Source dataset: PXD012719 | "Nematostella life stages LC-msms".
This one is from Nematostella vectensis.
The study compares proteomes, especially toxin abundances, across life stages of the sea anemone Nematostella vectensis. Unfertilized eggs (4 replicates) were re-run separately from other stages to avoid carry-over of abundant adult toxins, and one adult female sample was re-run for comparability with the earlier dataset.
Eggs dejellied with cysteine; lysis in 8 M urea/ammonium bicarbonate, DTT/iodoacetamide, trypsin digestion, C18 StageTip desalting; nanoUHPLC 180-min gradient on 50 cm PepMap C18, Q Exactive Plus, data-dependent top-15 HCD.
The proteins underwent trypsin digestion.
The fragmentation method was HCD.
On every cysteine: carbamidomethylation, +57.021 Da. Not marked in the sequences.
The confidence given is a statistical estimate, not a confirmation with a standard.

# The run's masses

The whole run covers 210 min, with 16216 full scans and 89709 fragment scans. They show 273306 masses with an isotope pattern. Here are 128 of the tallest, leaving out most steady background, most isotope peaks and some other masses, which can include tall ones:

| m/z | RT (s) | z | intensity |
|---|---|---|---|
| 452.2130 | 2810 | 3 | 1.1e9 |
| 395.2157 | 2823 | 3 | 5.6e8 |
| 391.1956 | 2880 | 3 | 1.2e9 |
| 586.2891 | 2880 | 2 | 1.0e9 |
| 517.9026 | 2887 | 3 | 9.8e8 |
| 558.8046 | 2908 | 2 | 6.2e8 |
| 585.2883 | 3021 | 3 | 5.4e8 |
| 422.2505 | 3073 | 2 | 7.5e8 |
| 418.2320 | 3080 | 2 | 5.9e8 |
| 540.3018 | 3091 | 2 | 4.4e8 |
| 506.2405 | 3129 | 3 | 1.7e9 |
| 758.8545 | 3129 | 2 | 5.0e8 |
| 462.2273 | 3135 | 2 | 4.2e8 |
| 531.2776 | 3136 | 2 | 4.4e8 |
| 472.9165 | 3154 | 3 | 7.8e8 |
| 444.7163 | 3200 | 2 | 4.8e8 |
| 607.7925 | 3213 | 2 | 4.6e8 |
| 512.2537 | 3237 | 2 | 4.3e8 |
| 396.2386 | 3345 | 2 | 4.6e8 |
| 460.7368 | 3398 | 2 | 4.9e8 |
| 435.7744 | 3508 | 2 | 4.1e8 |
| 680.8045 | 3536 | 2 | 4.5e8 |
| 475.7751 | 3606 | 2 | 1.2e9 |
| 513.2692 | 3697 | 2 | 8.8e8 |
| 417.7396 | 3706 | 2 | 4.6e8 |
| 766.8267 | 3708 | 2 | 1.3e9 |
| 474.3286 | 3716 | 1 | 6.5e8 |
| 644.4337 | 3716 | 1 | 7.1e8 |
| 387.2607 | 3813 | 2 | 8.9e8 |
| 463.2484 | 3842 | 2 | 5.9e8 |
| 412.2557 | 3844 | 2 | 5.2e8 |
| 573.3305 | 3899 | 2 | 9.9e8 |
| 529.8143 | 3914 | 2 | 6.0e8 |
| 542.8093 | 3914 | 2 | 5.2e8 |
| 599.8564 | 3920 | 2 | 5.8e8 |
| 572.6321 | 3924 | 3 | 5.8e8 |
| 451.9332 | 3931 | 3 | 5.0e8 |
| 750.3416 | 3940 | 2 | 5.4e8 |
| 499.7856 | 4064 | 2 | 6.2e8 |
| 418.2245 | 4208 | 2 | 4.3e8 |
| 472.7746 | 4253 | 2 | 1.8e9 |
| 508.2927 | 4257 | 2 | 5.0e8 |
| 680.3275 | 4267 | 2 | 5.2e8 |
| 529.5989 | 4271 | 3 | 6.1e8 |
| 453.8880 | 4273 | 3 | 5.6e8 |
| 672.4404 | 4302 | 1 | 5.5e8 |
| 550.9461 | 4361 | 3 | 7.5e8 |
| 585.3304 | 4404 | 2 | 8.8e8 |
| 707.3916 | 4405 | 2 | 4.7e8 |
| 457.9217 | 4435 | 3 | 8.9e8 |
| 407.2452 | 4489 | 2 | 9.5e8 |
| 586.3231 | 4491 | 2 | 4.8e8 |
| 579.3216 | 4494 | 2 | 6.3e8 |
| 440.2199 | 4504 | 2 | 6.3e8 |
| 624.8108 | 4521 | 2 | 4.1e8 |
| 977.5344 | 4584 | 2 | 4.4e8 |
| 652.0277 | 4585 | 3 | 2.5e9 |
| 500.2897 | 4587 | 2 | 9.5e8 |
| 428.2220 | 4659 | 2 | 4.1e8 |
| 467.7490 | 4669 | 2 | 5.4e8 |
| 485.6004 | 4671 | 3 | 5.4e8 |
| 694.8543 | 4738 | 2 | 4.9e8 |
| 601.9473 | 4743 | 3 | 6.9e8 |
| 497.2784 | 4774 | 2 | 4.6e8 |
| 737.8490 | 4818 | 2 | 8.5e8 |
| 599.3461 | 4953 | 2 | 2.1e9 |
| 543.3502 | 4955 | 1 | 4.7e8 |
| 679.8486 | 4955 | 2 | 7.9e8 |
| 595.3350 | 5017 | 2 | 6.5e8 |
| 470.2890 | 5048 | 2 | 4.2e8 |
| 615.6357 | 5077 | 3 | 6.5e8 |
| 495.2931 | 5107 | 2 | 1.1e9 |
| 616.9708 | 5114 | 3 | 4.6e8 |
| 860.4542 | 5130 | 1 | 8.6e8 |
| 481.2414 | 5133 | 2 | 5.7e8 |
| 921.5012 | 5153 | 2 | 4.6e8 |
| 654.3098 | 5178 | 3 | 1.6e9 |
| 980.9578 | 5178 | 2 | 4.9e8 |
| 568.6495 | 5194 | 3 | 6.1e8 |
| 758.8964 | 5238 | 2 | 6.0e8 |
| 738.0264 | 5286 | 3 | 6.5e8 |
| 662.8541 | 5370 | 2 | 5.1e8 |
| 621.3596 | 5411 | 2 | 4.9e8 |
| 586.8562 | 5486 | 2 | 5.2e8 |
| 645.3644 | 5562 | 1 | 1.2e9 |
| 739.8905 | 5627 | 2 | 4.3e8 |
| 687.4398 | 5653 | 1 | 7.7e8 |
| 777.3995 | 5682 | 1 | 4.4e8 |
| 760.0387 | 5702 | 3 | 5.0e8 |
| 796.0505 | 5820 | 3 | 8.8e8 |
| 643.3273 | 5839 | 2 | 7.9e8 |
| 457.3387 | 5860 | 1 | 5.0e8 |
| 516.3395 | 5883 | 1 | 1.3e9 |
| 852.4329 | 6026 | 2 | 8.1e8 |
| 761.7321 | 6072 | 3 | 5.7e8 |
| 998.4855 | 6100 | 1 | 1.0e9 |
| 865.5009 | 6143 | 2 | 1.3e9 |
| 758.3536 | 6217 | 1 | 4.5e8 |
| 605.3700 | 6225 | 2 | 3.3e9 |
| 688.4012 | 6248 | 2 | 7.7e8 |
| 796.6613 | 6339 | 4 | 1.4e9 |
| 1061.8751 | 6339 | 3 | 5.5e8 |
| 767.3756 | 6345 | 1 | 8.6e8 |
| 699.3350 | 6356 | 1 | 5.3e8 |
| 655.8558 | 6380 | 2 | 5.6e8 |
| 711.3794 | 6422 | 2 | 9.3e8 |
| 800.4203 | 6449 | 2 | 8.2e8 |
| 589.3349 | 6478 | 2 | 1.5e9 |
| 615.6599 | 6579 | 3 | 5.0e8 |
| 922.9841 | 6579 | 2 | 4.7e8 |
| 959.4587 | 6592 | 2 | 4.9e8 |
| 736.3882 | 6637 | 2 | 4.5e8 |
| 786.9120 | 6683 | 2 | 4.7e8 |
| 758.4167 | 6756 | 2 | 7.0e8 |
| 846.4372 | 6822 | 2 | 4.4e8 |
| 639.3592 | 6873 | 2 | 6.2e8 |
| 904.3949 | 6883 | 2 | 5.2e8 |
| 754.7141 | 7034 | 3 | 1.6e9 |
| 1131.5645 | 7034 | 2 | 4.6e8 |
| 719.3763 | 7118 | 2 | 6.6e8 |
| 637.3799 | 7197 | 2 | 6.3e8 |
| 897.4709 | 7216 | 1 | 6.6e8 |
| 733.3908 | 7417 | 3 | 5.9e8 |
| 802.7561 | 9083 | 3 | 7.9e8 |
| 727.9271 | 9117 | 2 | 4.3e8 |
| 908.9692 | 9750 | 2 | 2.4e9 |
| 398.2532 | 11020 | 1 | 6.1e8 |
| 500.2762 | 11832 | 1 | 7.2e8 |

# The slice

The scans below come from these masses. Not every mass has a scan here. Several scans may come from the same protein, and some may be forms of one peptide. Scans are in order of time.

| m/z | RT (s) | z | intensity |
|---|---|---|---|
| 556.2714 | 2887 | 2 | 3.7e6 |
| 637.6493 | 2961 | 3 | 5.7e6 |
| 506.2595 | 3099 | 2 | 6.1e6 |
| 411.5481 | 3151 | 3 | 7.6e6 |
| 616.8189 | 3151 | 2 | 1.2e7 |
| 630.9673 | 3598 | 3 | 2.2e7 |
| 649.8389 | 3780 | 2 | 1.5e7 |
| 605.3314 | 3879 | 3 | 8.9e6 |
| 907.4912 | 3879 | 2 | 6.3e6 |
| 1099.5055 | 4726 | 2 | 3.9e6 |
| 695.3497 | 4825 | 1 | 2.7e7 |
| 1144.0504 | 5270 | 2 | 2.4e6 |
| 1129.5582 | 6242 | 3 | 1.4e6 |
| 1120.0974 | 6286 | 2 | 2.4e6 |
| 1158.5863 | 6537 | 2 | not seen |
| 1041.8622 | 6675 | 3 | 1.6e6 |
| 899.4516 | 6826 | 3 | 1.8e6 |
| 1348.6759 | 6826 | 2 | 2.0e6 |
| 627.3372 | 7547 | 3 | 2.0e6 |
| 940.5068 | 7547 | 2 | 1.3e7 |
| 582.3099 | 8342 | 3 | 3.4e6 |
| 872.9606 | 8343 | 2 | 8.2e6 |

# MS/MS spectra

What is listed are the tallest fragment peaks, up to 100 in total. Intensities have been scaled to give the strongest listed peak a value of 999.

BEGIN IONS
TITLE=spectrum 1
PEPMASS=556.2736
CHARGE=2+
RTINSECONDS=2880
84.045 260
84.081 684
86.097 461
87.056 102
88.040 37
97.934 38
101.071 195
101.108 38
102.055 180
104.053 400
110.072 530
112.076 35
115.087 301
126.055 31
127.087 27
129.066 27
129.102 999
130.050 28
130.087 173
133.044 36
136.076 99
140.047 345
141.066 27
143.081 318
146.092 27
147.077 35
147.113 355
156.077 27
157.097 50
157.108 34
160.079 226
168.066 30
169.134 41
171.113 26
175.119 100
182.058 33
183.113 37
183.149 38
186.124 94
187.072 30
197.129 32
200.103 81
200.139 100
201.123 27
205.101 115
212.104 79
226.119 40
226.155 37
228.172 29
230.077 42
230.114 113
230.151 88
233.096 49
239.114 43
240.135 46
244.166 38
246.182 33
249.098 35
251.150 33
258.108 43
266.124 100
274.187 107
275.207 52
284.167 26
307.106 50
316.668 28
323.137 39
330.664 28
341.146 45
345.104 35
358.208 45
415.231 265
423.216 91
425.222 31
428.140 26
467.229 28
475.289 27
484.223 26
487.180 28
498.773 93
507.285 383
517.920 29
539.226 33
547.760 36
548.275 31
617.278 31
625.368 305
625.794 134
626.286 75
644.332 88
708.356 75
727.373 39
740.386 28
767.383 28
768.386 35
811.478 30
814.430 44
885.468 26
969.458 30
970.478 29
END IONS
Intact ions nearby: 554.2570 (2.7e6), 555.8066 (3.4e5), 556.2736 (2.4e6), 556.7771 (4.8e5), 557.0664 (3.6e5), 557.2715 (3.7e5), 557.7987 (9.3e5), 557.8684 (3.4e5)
Matched peaks: 84.081 imm K-17; 86.097 imm L/I; 87.056 imm N; 88.040 imm D; 101.108 imm K; 115.087 a2; 129.102 y1-18; 130.087 y1-17; 143.081 b2; 147.113 y1; 230.114 a3; 258.108 b3; 345.104 DND internal; 358.208 y3; 415.231 y4; 487.180 b5; 547.760 prec-17^2+; 625.368 y6; 740.386 y7; 969.458 y9
Candidate: AADNDPIGPNK
Conf.: 99%
From: Cadherin 1 (A0A4Y6A8A5)

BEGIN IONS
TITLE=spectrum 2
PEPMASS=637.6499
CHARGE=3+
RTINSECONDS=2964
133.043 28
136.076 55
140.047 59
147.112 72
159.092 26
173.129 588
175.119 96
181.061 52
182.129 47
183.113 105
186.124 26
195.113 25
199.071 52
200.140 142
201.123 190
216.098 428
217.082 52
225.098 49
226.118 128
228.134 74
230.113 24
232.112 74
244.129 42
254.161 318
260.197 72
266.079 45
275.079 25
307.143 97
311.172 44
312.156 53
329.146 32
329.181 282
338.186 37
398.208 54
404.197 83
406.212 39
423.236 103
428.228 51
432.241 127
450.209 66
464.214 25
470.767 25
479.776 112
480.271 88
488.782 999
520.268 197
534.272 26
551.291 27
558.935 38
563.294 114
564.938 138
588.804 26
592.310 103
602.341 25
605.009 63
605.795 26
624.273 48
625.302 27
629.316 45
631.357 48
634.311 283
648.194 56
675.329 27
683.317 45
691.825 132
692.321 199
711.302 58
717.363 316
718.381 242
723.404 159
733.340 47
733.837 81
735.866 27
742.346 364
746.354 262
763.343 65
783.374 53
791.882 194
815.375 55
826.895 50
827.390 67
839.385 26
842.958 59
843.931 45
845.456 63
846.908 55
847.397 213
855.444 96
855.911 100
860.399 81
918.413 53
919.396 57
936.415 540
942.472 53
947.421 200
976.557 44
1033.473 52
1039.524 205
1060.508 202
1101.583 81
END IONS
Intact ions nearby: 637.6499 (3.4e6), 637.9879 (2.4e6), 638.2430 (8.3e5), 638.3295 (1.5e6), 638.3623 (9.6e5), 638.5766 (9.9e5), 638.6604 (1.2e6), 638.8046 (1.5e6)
Matched peaks: 173.129 a2; 175.119 y1; 183.113 b2-18; 201.123 b2; 230.113 GTA internal; 311.172 b3-18; 312.156 b3-17; 329.181 b3; 428.228 y8^2+; 520.268 y10^2+; 605.795 y12^2+; 625.302 y13-18^2+; 631.357 y6; 634.311 y13^2+; 683.317 y14-17^2+; 691.825 y14^2+; 692.321 y14^2+ isotope; 718.381 y7; 733.340 y15-18^2+; 733.837 y15-17^2+; 742.346 y15^2+; 783.374 y16-17^2+; 791.882 y16^2+; 846.908 y17-18^2+; 847.397 y17-17^2+; 855.444 y8; 855.911 y17^2+; 860.399 b18-17^2+; 942.472 y9; 1039.524 y10
Candidate: TVQVTDGGNPSHSGTANIR
Conf.: 99%
From: Cadherin 1 (A0A4Y6A8A5)

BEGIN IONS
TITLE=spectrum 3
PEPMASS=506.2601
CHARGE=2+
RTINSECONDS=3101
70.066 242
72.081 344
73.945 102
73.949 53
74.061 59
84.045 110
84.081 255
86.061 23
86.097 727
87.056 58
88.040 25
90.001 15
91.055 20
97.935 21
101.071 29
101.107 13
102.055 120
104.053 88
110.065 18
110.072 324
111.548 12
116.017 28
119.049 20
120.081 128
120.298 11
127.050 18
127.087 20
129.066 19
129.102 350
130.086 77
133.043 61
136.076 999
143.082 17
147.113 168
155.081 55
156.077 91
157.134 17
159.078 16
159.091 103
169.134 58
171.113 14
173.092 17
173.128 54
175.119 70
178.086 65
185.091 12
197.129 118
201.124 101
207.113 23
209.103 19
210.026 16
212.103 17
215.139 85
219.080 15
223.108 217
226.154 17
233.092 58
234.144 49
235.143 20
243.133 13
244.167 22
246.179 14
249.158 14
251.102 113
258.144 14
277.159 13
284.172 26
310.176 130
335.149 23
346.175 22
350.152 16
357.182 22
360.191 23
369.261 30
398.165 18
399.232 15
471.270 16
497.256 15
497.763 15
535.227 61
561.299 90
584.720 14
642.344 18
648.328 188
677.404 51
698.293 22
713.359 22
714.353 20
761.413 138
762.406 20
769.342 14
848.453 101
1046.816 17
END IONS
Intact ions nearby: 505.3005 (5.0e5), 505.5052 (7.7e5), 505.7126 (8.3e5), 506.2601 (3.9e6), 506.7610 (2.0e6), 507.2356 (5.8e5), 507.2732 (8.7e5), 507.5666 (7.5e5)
Matched peaks: 72.081 imm V; 84.081 imm K-17; 86.097 imm L/I; 87.056 imm N; 101.107 imm K; 129.102 y1-18; 130.086 y1-17; 136.076 imm Y; 147.113 y1; 173.128 SL-28 internal; 201.124 SL internal; 223.108 a2; 233.092 b2-18; 234.144 y2; 251.102 b2; 258.144 LSG internal; 346.175 b3-18; 497.256 prec-18^2+; 561.299 y6; 648.328 y7; 761.413 y8; 848.453 y9
Candidate: YSLSGNGVSK
Conf.: 90%
From: Cadherin 1 (A0A4Y6A8A5)

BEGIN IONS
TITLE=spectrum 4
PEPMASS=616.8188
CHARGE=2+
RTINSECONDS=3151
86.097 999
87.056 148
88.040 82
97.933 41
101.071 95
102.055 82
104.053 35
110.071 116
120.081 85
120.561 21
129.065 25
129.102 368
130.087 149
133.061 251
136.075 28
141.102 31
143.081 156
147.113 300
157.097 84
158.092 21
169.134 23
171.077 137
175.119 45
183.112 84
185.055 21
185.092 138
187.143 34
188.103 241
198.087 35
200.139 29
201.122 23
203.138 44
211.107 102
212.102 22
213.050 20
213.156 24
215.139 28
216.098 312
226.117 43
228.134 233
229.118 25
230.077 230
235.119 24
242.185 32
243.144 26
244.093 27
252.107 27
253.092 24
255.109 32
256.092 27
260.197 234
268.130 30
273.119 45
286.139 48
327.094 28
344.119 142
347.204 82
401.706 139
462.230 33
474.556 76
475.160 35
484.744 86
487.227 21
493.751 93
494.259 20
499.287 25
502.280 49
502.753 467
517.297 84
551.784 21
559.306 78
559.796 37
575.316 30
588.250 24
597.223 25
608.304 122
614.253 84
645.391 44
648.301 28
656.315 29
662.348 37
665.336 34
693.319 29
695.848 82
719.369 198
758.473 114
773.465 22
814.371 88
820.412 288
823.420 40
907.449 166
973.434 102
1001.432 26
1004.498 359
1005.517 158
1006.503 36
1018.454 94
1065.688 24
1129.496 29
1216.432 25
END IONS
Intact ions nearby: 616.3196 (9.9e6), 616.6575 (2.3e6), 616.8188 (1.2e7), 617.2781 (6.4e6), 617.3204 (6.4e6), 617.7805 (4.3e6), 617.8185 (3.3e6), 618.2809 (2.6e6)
Matched peaks: 86.097 imm L/I; 87.056 imm N; 88.040 imm D; 158.092 y1-17; 175.119 y1; 200.139 a2; 211.107 b2-17; 228.134 b2; 268.130 PST-18 internal; 286.139 PST internal; 347.204 y3; 401.706 y8-18^2+; 462.230 y4; 493.751 y10-18^2+; 502.753 y10^2+; 575.316 y5; 662.348 y6; 719.369 y7; 820.412 y8; 907.449 y9; 1004.498 y10
Candidate: INPSTGSLDATR selected as M+1
Conf.: 99%
From: Cadherin 1 (A0A4Y6A8A5)

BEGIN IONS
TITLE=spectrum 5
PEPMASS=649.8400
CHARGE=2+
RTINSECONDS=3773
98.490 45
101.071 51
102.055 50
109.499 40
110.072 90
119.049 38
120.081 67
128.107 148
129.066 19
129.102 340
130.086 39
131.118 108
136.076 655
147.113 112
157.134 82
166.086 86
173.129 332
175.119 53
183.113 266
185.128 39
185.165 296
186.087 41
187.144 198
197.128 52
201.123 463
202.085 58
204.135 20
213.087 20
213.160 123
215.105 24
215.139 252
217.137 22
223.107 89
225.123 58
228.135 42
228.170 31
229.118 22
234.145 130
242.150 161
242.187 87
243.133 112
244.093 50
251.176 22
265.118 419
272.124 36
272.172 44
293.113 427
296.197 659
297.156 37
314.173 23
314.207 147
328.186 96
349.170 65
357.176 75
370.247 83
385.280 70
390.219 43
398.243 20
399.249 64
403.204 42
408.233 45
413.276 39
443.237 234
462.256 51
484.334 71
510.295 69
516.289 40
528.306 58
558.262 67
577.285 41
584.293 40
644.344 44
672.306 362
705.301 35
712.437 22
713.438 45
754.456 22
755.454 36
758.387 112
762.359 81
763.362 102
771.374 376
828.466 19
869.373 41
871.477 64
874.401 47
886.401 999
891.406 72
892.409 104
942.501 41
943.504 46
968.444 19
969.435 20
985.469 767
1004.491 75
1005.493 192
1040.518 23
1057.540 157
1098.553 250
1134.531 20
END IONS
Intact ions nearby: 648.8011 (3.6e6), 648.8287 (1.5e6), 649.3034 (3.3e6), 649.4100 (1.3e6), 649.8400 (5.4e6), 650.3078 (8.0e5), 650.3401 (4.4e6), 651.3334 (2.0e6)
Matched peaks: 173.129 a2; 175.119 y1; 183.113 b2-18; 185.165 IV-28 internal; 187.144 TI-28 internal; 197.128 TI-18 internal; 201.123 b2; 213.160 IV internal; 215.139 TI internal; 272.172 y2; 296.197 b3-18; 314.173 VDV internal; 314.207 b3; 328.186 IVD internal; 385.280 a4; 413.276 b4; 443.237 y4; 510.295 b5-18; 528.306 b5; 558.262 y5; 672.306 y6; 771.374 y7; 869.373 y8-17; 886.401 y8; 968.444 y9-17; 985.469 y9; 1098.553 y10
Candidate: VTIVDVNDNGPR
Conf.: 99%
From: Cadherin 1 (A0A4Y6A8A5)

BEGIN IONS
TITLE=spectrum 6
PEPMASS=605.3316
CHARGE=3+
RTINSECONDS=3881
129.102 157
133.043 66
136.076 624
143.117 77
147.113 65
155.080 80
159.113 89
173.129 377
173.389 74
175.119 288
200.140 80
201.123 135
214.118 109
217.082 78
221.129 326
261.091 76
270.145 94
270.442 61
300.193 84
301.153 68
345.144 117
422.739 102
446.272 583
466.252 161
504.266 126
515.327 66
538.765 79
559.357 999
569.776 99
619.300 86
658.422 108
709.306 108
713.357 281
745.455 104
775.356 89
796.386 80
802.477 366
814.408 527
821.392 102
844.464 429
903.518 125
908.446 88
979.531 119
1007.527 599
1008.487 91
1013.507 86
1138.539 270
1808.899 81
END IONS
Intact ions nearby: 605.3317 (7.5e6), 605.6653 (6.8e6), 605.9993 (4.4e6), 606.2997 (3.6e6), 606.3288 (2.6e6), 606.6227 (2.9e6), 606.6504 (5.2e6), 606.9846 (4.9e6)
Matched peaks: 173.129 TV-28 internal; 175.119 y1; 201.123 TV internal; 214.118 b2; 217.082 DT internal; 300.193 SVI internal; 446.272 y4; 559.357 y5; 569.776 b11-18^2+; 658.422 y6; 713.357 b6; 745.455 y7; 796.386 b7-18; 802.477 y8; 814.408 b7; 903.518 y9; 1138.539 b11-18
Candidate: VNVREDTPTGSVIATVR
Conf.: 99%
From: Cadherin 1 (A0A4Y6A8A5)

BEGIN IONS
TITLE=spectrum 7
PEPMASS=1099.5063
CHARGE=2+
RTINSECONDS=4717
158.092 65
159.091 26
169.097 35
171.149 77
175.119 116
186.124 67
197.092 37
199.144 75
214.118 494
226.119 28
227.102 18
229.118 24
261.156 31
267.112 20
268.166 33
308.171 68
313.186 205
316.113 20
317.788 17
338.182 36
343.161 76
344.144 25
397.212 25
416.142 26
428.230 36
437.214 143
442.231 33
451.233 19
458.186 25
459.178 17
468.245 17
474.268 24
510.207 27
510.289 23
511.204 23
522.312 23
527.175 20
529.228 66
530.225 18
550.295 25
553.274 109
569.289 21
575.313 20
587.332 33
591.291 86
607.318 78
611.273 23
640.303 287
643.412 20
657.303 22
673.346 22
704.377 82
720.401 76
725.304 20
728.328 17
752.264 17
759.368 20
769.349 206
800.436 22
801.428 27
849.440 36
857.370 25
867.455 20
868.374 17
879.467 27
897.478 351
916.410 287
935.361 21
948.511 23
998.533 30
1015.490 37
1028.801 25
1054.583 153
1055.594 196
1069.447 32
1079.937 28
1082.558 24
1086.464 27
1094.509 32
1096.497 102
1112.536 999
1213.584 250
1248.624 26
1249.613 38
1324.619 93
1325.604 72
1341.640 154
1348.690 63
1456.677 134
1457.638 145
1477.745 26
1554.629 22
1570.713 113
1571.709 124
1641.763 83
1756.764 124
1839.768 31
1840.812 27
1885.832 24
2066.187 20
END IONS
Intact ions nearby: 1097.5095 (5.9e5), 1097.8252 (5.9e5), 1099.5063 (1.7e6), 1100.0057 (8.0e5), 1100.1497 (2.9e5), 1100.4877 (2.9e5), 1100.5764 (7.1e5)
Matched peaks: 158.092 y1-17; 175.119 y1; 186.124 a2; 197.092 b2-17; 214.118 b2; 229.118 VE internal; 313.186 b3; 316.113 EDA internal; 338.182 y2; 343.161 NVE internal; 344.144 VED internal; 416.142 DAND internal; 442.231 b4; 458.186 NVED internal; 553.274 y4; 611.273 b6-17; 640.303 y5; 725.304 b7-17; 769.349 y6; 857.370 b8; 916.410 y7; 1015.490 y8; 1069.447 b10-17; 1086.464 b10; 1094.509 y9-18; 1112.536 y9; 1213.584 y10; 1324.619 y11-17; 1341.640 y11; 1456.677 y12; 1570.713 y13; 1571.709 y13 isotope; 1641.763 y14; 1756.764 y15; 1885.832 y16
Candidate: VNVEDANDQTPVFESSQYR
Conf.: 99%
From: Cadherin 1 (A0A4Y6A8A5)

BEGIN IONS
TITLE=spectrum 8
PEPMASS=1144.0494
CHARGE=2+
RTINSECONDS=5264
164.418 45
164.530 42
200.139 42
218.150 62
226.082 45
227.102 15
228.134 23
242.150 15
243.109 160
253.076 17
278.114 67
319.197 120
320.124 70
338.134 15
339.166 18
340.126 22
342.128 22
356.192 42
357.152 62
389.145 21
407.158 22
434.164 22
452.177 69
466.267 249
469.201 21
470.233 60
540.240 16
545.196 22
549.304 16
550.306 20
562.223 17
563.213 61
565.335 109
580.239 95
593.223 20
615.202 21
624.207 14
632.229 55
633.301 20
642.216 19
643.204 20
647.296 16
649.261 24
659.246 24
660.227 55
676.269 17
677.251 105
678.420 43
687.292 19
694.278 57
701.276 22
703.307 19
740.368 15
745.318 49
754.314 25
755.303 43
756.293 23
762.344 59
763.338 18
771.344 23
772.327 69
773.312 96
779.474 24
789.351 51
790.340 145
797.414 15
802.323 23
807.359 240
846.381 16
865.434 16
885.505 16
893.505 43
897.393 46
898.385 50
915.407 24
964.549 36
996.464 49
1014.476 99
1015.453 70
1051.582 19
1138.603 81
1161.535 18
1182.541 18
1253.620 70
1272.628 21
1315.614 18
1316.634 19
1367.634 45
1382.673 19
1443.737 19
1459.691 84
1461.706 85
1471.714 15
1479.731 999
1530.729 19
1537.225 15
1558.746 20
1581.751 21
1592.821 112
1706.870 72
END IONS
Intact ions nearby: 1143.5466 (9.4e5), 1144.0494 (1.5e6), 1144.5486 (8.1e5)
Matched peaks: 200.139 y2-18; 218.150 y2; 227.102 PE internal; 228.134 NL internal; 243.109 NQ internal; 278.114 YN internal; 319.197 y3; 320.124 b3-18; 338.134 b3; 342.128 PED internal; 356.192 QNL internal; 357.152 NQN internal; 434.164 b4-18; 452.177 b4; 466.267 y4; 470.233 NQNL internal; 562.223 b5-18; 563.213 b5-17; 565.335 y5; 580.239 b5; 676.269 b6-18; 677.251 b6-17; 678.420 y6; 694.278 b6; 740.368 y14^2+; 779.474 y7; 789.351 b7-18; 790.340 b7-17; 807.359 b7; 893.505 y8; 964.549 y9; 1015.453 b9-18; 1051.582 y10; 1138.603 y11; 1253.620 y12; 1382.673 y13; 1461.706 y14-18; 1479.731 y14; 1592.821 y15; 1706.870 y16
Candidate: SSYNQNLPEDSSANTLVFTAK selected as M+1
Conf.: 99%
From: Cadherin 1 (A0A4Y6A8A5)

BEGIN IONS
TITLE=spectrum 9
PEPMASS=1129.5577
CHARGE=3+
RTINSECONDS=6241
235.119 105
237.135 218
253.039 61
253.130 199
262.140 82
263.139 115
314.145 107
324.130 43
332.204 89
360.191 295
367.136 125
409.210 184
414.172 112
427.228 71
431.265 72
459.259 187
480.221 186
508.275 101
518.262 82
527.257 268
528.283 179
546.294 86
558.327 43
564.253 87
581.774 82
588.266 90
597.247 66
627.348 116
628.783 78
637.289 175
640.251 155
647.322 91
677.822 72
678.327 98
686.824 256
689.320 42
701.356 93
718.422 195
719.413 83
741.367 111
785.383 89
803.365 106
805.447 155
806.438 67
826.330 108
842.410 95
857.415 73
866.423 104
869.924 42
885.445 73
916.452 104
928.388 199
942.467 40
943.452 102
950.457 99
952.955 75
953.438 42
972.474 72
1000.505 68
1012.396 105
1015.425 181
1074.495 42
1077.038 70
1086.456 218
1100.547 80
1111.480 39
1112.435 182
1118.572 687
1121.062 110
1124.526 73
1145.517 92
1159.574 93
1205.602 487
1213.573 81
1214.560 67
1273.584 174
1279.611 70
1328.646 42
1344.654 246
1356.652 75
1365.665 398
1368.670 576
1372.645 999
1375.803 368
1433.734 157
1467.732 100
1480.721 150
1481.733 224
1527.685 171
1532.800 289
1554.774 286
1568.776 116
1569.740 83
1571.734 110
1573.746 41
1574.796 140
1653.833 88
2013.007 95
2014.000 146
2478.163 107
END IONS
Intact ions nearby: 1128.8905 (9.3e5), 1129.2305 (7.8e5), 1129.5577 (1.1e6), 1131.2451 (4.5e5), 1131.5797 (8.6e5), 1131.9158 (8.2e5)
Matched peaks: 262.140 y2; 360.191 PVY internal; 409.210 y3; 459.259 VPVY internal; 508.275 y4; 546.294 PVYVS internal; 564.253 b12-18^2+; 628.783 b13-17^2+; 637.289 b13^2+; 677.822 b14-18^2+; 678.327 b14-18^2+ isotope; 686.824 b14^2+; 689.320 b7; 718.422 y6; 803.365 b8; 805.447 y7; 857.415 b17-18^2+; 866.423 b17^2+; 950.457 b19-18^2+; 1000.505 b20-17^2+; 1074.495 b11; 1100.547 y10-18; 1118.572 y10; 1145.517 b12; 1205.602 y11; 1273.584 b13; 1344.654 a14; 1368.670 y12; 1372.645 b14; 1467.732 y13; 1554.774 y14; 1568.776 b16; 1653.833 y15; 2013.007 y18; 2014.000 y18 isotope
Candidate: ASDSATRNPSSAQVPVYVSVYSPSESPIVFDK selected as M+2
Conf.: 99%
From: Cadherin 1 (A0A4Y6A8A5)

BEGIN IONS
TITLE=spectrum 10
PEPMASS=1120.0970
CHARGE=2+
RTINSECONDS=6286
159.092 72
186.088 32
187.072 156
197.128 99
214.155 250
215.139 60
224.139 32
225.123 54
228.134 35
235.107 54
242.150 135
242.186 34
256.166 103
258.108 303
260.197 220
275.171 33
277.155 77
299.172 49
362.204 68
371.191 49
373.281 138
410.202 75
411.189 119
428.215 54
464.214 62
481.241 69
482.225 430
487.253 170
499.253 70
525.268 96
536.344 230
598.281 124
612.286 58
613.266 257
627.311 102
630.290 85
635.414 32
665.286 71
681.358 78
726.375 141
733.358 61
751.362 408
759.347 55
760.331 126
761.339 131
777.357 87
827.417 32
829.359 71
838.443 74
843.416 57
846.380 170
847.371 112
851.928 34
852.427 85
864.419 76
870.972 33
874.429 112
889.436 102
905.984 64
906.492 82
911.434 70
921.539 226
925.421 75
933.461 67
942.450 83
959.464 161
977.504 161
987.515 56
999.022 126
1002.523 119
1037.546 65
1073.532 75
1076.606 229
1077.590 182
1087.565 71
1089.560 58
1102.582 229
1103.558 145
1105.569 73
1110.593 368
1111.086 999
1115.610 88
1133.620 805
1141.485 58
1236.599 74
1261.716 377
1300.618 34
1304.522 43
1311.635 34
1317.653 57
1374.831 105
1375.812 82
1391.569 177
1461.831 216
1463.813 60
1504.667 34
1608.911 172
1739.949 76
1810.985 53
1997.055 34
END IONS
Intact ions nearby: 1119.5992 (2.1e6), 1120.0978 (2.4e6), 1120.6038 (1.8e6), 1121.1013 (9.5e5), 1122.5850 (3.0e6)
Matched peaks: 186.088 GQ internal; 187.072 GE internal; 214.155 a2; 224.139 b2-18; 225.123 b2-17; 228.134 QV internal; 235.107 FS internal; 242.150 b2; 242.186 y2-18; 258.108 GEA internal; 260.197 y2; 277.155 YL internal; 299.172 b3; 371.191 IGEA internal; 373.281 y3; 410.202 b4-18; 411.189 b4-17; 428.215 b4; 481.241 b5-18; 482.225 b5-17; 499.253 b5; 536.344 y4; 598.281 PDTGQV internal; 612.286 b6-18; 613.266 b6-17; 630.290 b6; 635.414 y5; 759.347 b7-18; 760.331 b7-17; 761.339 b7-17 isotope; 777.357 b7; 843.416 b16-17^2+; 846.380 b8-18; 847.371 b8-17; 851.928 b16^2+; 852.427 b16^2+ isotope; 905.984 y16^2+; 906.492 y16^2+ isotope; 921.539 y8; 933.461 b17^2+; 959.464 b9-18; 999.022 y18^2+; 1037.546 b19-18^2+; 1087.565 b10-18; 1105.569 b10; 1110.593 prec-18^2+; 1111.086 prec-17^2+; 1115.610 y10-18; 1133.620 y10; 1261.716 y11; 1300.618 b12-17; 1317.653 b12; 1461.831 y13; 1608.911 y14; 1739.949 y15; 1810.985 y16; 1997.055 y18
Candidate: QIGEAMFSIKPDTGQVYLIK selected as M+1
Conf.: 99%
From: Cadherin 1 (A0A4Y6A8A5)

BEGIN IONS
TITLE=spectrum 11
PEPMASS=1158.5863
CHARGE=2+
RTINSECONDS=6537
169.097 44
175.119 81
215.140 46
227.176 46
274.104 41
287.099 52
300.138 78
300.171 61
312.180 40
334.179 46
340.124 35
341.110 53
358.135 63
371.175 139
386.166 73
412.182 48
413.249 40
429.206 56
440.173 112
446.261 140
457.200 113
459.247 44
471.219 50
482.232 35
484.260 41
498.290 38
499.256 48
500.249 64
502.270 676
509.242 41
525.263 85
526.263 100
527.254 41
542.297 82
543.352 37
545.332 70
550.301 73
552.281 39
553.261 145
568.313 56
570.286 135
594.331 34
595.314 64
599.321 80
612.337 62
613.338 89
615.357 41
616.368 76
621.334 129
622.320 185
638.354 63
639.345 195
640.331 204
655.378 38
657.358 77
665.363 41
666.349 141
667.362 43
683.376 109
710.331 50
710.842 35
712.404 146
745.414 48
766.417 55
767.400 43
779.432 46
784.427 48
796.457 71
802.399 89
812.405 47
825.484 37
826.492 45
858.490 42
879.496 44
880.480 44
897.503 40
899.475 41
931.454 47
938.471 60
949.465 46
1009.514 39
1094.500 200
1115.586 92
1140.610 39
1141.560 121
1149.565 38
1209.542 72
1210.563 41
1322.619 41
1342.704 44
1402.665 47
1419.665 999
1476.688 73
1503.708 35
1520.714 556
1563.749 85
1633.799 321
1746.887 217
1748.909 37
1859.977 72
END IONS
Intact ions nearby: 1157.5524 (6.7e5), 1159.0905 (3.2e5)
Matched peaks: 175.119 y1; 215.140 LT internal; 227.176 IL internal; 287.099 NGD internal; 312.180 y2; 340.124 b4-18; 341.110 b4-17; 358.135 b4; 386.166 NGDV internal; 440.173 b5-17; 457.200 b5; 459.247 y3; 542.297 a6; 552.281 b6-18; 553.261 b6-17; 570.286 b6; 655.378 a7; 665.363 b7-18; 666.349 b7-17; 683.376 b7; 710.331 y11^2+; 779.432 b8-17; 796.457 b8; 802.399 y6; 879.496 b9-18; 880.480 b9-17; 897.503 b9; 931.454 y7; 1094.500 y8; 1149.565 prec-18^2+; 1209.542 y9; 1322.619 y10; 1402.665 y11-17; 1419.665 y11; 1503.708 y12-17; 1520.714 y12; 1633.799 y13; 1746.887 y14; 1859.977 y15
Candidate: ANGDVILLTPLDYESQQFHR
Conf.: 98%
From: Cadherin 1 (A0A4Y6A8A5)

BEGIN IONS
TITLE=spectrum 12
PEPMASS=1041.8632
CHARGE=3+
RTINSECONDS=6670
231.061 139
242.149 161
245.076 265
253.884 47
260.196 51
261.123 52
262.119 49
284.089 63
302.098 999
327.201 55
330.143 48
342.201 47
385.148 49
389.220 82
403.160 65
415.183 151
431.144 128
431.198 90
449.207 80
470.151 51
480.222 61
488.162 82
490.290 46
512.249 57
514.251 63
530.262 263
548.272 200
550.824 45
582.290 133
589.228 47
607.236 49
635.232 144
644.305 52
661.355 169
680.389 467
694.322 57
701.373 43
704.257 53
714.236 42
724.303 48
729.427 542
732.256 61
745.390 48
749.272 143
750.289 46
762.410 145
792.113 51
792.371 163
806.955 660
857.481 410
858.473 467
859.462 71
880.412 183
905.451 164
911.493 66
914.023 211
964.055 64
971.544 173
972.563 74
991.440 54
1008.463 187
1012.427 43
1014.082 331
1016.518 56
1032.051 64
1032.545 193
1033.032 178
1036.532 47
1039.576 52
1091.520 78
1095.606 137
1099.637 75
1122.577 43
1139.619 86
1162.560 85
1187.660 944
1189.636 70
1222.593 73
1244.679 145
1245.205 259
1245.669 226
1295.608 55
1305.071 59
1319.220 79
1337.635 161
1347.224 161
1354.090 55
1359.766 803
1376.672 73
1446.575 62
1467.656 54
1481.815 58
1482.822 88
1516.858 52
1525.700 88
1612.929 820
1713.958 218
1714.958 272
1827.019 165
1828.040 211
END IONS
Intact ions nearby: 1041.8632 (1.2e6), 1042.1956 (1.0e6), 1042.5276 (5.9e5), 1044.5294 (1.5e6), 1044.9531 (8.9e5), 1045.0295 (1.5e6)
Matched peaks: 245.076 DE internal; 261.123 PY internal; 262.119 FN internal; 284.089 b3-18; 302.098 b3; 389.220 PYK internal; 415.183 EPST internal; 431.144 b4; 449.207 PSYT internal; 470.151 b5-18; 488.162 b5; 548.272 PSYTV internal; 607.236 a6; 635.232 b6; 661.355 PSYTVI internal; 680.389 y12^2+; 729.427 y7; 732.256 b7-17; 749.272 b7; 806.955 y15^2+; 857.481 y16^2+; 858.473 y8; 914.023 y17^2+; 971.544 y9; 1014.082 y19^2+; 1095.606 y20^2+; 1099.637 y10; 1187.660 y22^2+; 1244.679 y23^2+; 1245.669 y11-17; 1359.766 y12; 1612.929 y15; 1713.958 y16; 1714.958 y16 isotope; 1827.019 y17
Candidate: DADEGFNPSYTVITPGVPYKIEPSTGVIR selected as M+1
Conf.: 99%
From: Cadherin 1 (A0A4Y6A8A5)

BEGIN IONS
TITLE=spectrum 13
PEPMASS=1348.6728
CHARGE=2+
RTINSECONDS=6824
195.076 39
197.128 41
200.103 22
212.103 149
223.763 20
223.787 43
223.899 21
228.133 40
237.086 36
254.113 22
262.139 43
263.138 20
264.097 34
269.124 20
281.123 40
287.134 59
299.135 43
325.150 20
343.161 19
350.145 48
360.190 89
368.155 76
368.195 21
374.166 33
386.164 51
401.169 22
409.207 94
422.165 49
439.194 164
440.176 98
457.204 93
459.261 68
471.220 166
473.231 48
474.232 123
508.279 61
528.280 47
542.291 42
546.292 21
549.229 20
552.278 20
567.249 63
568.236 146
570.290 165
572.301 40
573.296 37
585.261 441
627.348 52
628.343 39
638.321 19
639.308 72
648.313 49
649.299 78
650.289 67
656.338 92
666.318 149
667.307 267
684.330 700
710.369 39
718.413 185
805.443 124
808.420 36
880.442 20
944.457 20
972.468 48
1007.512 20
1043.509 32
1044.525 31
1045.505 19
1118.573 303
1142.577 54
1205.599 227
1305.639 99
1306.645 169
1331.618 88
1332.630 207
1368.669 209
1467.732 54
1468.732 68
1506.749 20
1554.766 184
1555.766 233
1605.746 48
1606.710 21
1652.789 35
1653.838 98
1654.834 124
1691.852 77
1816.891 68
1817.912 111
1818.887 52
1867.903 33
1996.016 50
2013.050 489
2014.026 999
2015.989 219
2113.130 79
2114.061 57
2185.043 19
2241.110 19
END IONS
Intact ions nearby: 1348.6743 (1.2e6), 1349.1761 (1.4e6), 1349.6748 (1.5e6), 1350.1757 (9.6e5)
Matched peaks: 195.076 b2-17; 197.128 VP internal; 200.103 AQ internal; 212.103 b2; 228.133 QV internal; 262.139 y2; 263.138 VY internal; 269.124 SAQ-18 internal; 281.123 b3-18; 287.134 SAQ internal; 299.135 b3; 343.161 PSSA internal; 360.190 PVY internal; 368.155 b4-18; 374.166 SSAQ internal; 386.164 b4; 401.169 SPSE internal; 409.207 y3; 439.194 b5-18; 440.176 b5-17; 457.204 b5; 459.261 VPVY internal; 471.220 PSSAQ internal; 508.279 y4; 546.292 PVYVS internal; 567.249 b6-18; 568.236 b6-17; 570.290 PSSAQV internal; 585.261 b6; 656.338 a7; 666.318 b7-18; 667.307 b7-17; 684.330 b7; 718.413 y6; 805.443 y7; 880.442 b9; 1043.509 b10; 1118.573 y10; 1142.577 b11; 1205.599 y11; 1368.669 y12; 1467.732 y13; 1468.732 y13 isotope; 1554.766 y14; 1555.766 y14 isotope; 1653.838 y15; 1654.834 y15 isotope; 1816.891 y16; 1996.016 y18-17
Candidate: NPSSAQVPVYVSVYSPSESPIVFDK
Conf.: 99%
From: Cadherin 1 (A0A4Y6A8A5)

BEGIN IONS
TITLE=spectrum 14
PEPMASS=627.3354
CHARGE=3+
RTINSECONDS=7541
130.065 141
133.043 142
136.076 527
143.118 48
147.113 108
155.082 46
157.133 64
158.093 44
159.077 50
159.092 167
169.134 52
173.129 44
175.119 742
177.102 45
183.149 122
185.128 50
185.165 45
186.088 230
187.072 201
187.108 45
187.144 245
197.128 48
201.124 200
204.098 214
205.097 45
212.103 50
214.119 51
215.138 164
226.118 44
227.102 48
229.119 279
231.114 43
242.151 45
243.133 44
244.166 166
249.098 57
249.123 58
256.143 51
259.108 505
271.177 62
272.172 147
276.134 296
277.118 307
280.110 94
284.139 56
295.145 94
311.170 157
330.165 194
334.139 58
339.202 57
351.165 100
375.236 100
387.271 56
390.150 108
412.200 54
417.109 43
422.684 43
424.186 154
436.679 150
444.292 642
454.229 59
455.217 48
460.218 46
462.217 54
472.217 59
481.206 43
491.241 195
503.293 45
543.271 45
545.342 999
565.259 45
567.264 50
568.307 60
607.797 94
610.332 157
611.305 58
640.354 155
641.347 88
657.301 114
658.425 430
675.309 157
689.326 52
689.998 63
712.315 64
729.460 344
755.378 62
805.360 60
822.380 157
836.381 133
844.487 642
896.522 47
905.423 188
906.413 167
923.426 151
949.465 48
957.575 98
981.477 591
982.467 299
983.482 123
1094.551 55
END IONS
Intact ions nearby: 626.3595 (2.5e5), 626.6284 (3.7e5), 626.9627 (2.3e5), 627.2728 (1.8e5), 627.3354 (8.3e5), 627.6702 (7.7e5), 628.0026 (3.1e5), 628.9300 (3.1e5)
Matched peaks: 136.076 imm Y; 158.093 y1-17; 175.119 y1; 212.103 b2; 271.177 y2-17; 311.170 b3; 330.165 TID internal; 387.271 y3; 444.292 y4; 545.342 y5; 657.301 b6-18; 658.425 y6; 675.309 b6; 729.460 y7; 805.360 b7-17; 822.380 b7; 844.487 y8; 905.423 b8-18; 923.426 b8; 957.575 y9
Candidate: NPVNSYFTIDAITGVIR
Conf.: 99%
From: Cadherin 1 (A0A4Y6A8A5)

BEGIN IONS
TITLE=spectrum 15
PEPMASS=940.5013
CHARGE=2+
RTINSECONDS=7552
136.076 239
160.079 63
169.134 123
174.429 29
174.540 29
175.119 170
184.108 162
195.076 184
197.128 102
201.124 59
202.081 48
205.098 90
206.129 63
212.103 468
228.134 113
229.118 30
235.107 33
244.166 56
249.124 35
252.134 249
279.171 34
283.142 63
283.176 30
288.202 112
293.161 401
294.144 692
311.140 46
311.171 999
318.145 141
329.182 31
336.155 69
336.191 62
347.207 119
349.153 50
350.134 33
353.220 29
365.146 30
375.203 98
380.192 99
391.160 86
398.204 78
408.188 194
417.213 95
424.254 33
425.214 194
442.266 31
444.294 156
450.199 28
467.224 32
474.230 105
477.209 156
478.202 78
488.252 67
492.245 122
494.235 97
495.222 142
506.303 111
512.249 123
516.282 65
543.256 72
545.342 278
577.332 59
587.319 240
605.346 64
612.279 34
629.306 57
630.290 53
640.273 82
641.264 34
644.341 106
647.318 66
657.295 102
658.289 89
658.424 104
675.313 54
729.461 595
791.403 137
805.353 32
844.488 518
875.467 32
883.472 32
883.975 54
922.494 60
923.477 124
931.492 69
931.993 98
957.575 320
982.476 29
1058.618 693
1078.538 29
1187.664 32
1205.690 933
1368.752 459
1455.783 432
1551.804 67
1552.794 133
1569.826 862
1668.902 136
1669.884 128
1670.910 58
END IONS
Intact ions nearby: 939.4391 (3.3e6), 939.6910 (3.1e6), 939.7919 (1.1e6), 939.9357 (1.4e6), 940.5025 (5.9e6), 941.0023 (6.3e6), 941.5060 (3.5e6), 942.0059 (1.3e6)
The same neutral mass as scan 14, in a different charge state and at about the same time. Recurring here: scan 14's b6, y1, y4, y5, y6, y7, y8 and y9.
Matched peaks: 136.076 imm Y; 169.134 PV-28 internal; 175.119 y1; 184.108 a2; 195.076 b2-17; 197.128 PV internal; 201.124 ID-28 internal; 202.081 NS internal; 212.103 b2; 229.118 ID internal; 249.124 FT internal; 283.142 YF-28 internal; 283.176 a3; 288.202 y2; 293.161 b3-18; 294.144 b3-17; 311.140 YF internal; 311.171 b3; 365.146 NSY internal; 398.204 PVNS internal; 408.188 b4-17; 425.214 b4; 444.294 y4; 494.235 b5-18; 495.222 b5-17; 512.249 b5; 545.342 y5; 647.318 a6; 657.295 b6-18; 658.289 b6-17; 658.424 y6; 675.313 b6; 729.461 y7; 805.353 b7-17; 844.488 y8; 883.472 y16^2+; 883.975 y16^2+ isotope; 931.492 prec-18^2+; 931.993 prec-17^2+; 957.575 y9; 1058.618 y10; 1205.690 y11; 1368.752 y12; 1455.783 y13; 1551.804 y14-18; 1552.794 y14-17; 1569.826 y14; 1668.902 y15
Candidate: NPVNSYFTIDAITGVIR
Conf.: 99%
From: Cadherin 1 (A0A4Y6A8A5)

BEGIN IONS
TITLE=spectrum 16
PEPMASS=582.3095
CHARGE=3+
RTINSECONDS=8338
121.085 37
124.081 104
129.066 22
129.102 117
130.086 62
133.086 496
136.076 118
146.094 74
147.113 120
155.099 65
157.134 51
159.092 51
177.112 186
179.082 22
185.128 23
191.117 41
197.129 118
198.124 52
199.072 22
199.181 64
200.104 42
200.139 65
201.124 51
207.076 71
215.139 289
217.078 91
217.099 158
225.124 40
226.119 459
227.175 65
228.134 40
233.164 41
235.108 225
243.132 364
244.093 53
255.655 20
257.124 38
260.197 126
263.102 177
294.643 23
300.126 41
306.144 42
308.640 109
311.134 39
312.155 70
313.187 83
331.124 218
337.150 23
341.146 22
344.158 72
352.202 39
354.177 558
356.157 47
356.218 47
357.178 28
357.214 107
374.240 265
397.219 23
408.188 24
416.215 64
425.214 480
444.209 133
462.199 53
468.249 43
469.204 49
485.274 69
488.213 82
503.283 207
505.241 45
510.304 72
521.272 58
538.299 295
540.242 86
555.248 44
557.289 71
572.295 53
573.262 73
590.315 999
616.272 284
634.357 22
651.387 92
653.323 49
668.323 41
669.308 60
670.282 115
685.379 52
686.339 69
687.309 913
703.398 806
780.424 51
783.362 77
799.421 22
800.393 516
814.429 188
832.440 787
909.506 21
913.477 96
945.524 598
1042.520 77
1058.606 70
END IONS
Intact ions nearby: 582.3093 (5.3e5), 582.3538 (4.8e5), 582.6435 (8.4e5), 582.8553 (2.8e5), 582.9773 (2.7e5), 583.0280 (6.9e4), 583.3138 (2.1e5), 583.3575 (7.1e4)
Matched peaks: 129.102 y1-18; 130.086 y1-17; 147.113 y1; 157.134 AI-28 internal; 185.128 AI internal; 198.124 PQ-28 internal; 199.181 IL-28 internal; 200.104 QA internal; 200.139 NL-28 internal; 201.124 IS internal; 215.139 LE-28 internal; 225.124 LE-18 internal; 226.119 PQ internal; 227.175 IL internal; 228.134 NL internal; 235.108 a2; 243.132 LE internal; 244.093 EN internal; 257.124 QQ internal; 260.197 y2; 263.102 b2; 313.187 QAI internal; 331.124 SEN internal; 341.146 DPQ internal; 352.202 y6^2+; 354.177 PQQ internal; 356.218 ILE internal; 357.178 ENL internal; 357.214 y3-17; 374.240 y3; 425.214 PQQA internal; 444.209 ISEN internal; 469.204 DPQQ internal; 485.274 y4-18; 488.213 b4; 503.283 y4; 538.299 PQQAI internal; 590.315 y5; 616.272 b5; 670.282 b6-17; 687.309 b6; 703.398 y6; 783.362 b7-17; 799.421 y14^2+; 800.393 b7; 814.429 y7-18; 832.440 y7; 913.477 b8; 945.524 y8; 1042.520 b9; 1058.606 y9
Candidate: FDPQQAILEISENLK
Conf.: 99%
From: Cadherin 1 (A0A4Y6A8A5)

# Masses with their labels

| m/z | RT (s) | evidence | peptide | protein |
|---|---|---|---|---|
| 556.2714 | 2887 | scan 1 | AADNDPIGPNK | Cadherin 1 (A0A4Y6A8A5) |
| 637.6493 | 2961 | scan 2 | TVQVTDGGNPSHSGTANIR | Cadherin 1 (A0A4Y6A8A5) |
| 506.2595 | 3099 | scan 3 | YSLSGNGVSK | Cadherin 1 (A0A4Y6A8A5) |
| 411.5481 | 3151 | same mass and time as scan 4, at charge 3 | INPSTGSLDATR selected as M+1 | Cadherin 1 (A0A4Y6A8A5) |
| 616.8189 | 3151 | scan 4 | INPSTGSLDATR selected as M+1 | Cadherin 1 (A0A4Y6A8A5) |
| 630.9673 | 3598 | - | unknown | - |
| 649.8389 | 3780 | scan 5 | VTIVDVNDNGPR | Cadherin 1 (A0A4Y6A8A5) |
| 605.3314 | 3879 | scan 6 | VNVREDTPTGSVIATVR | Cadherin 1 (A0A4Y6A8A5) |
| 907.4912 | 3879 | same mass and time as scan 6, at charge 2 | VNVREDTPTGSVIATVR | Cadherin 1 (A0A4Y6A8A5) |
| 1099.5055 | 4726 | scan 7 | VNVEDANDQTPVFESSQYR | Cadherin 1 (A0A4Y6A8A5) |
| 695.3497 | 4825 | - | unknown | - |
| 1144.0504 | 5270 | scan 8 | SSYNQNLPEDSSANTLVFTAK selected as M+1 | Cadherin 1 (A0A4Y6A8A5) |
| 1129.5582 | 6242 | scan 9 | ASDSATRNPSSAQVPVYVSVYSPSESPIVFDK selected as M+2 | Cadherin 1 (A0A4Y6A8A5) |
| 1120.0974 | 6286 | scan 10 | QIGEAMFSIKPDTGQVYLIK selected as M+1 | Cadherin 1 (A0A4Y6A8A5) |
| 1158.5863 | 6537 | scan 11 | ANGDVILLTPLDYESQQFHR | Cadherin 1 (A0A4Y6A8A5) |
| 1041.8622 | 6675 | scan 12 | DADEGFNPSYTVITPGVPYKIEPSTGVIR selected as M+1 | Cadherin 1 (A0A4Y6A8A5) |
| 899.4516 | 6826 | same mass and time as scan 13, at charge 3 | NPSSAQVPVYVSVYSPSESPIVFDK | Cadherin 1 (A0A4Y6A8A5) |
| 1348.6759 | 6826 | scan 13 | NPSSAQVPVYVSVYSPSESPIVFDK | Cadherin 1 (A0A4Y6A8A5) |
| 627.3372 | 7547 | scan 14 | NPVNSYFTIDAITGVIR | Cadherin 1 (A0A4Y6A8A5) |
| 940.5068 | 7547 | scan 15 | NPVNSYFTIDAITGVIR | Cadherin 1 (A0A4Y6A8A5) |
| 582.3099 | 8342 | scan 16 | FDPQQAILEISENLK | Cadherin 1 (A0A4Y6A8A5) |
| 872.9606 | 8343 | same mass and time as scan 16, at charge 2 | FDPQQAILEISENLK | Cadherin 1 (A0A4Y6A8A5) |

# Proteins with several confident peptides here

- Scans 1, 2, 3, 4, 5, 6, 7, 8, 9, 10, 11, 12, 13, 14, 15 and 16: 15 peptides of Cadherin 1 (A0A4Y6A8A5). These scans cover residues 219-256, 291-307, 392-402, 406-415, 478-492, 615-643, 975-1027, 1047-1066, 1099-1110, 1578-1589, 1740-1756 and 1778-1797 of its 4356 residues.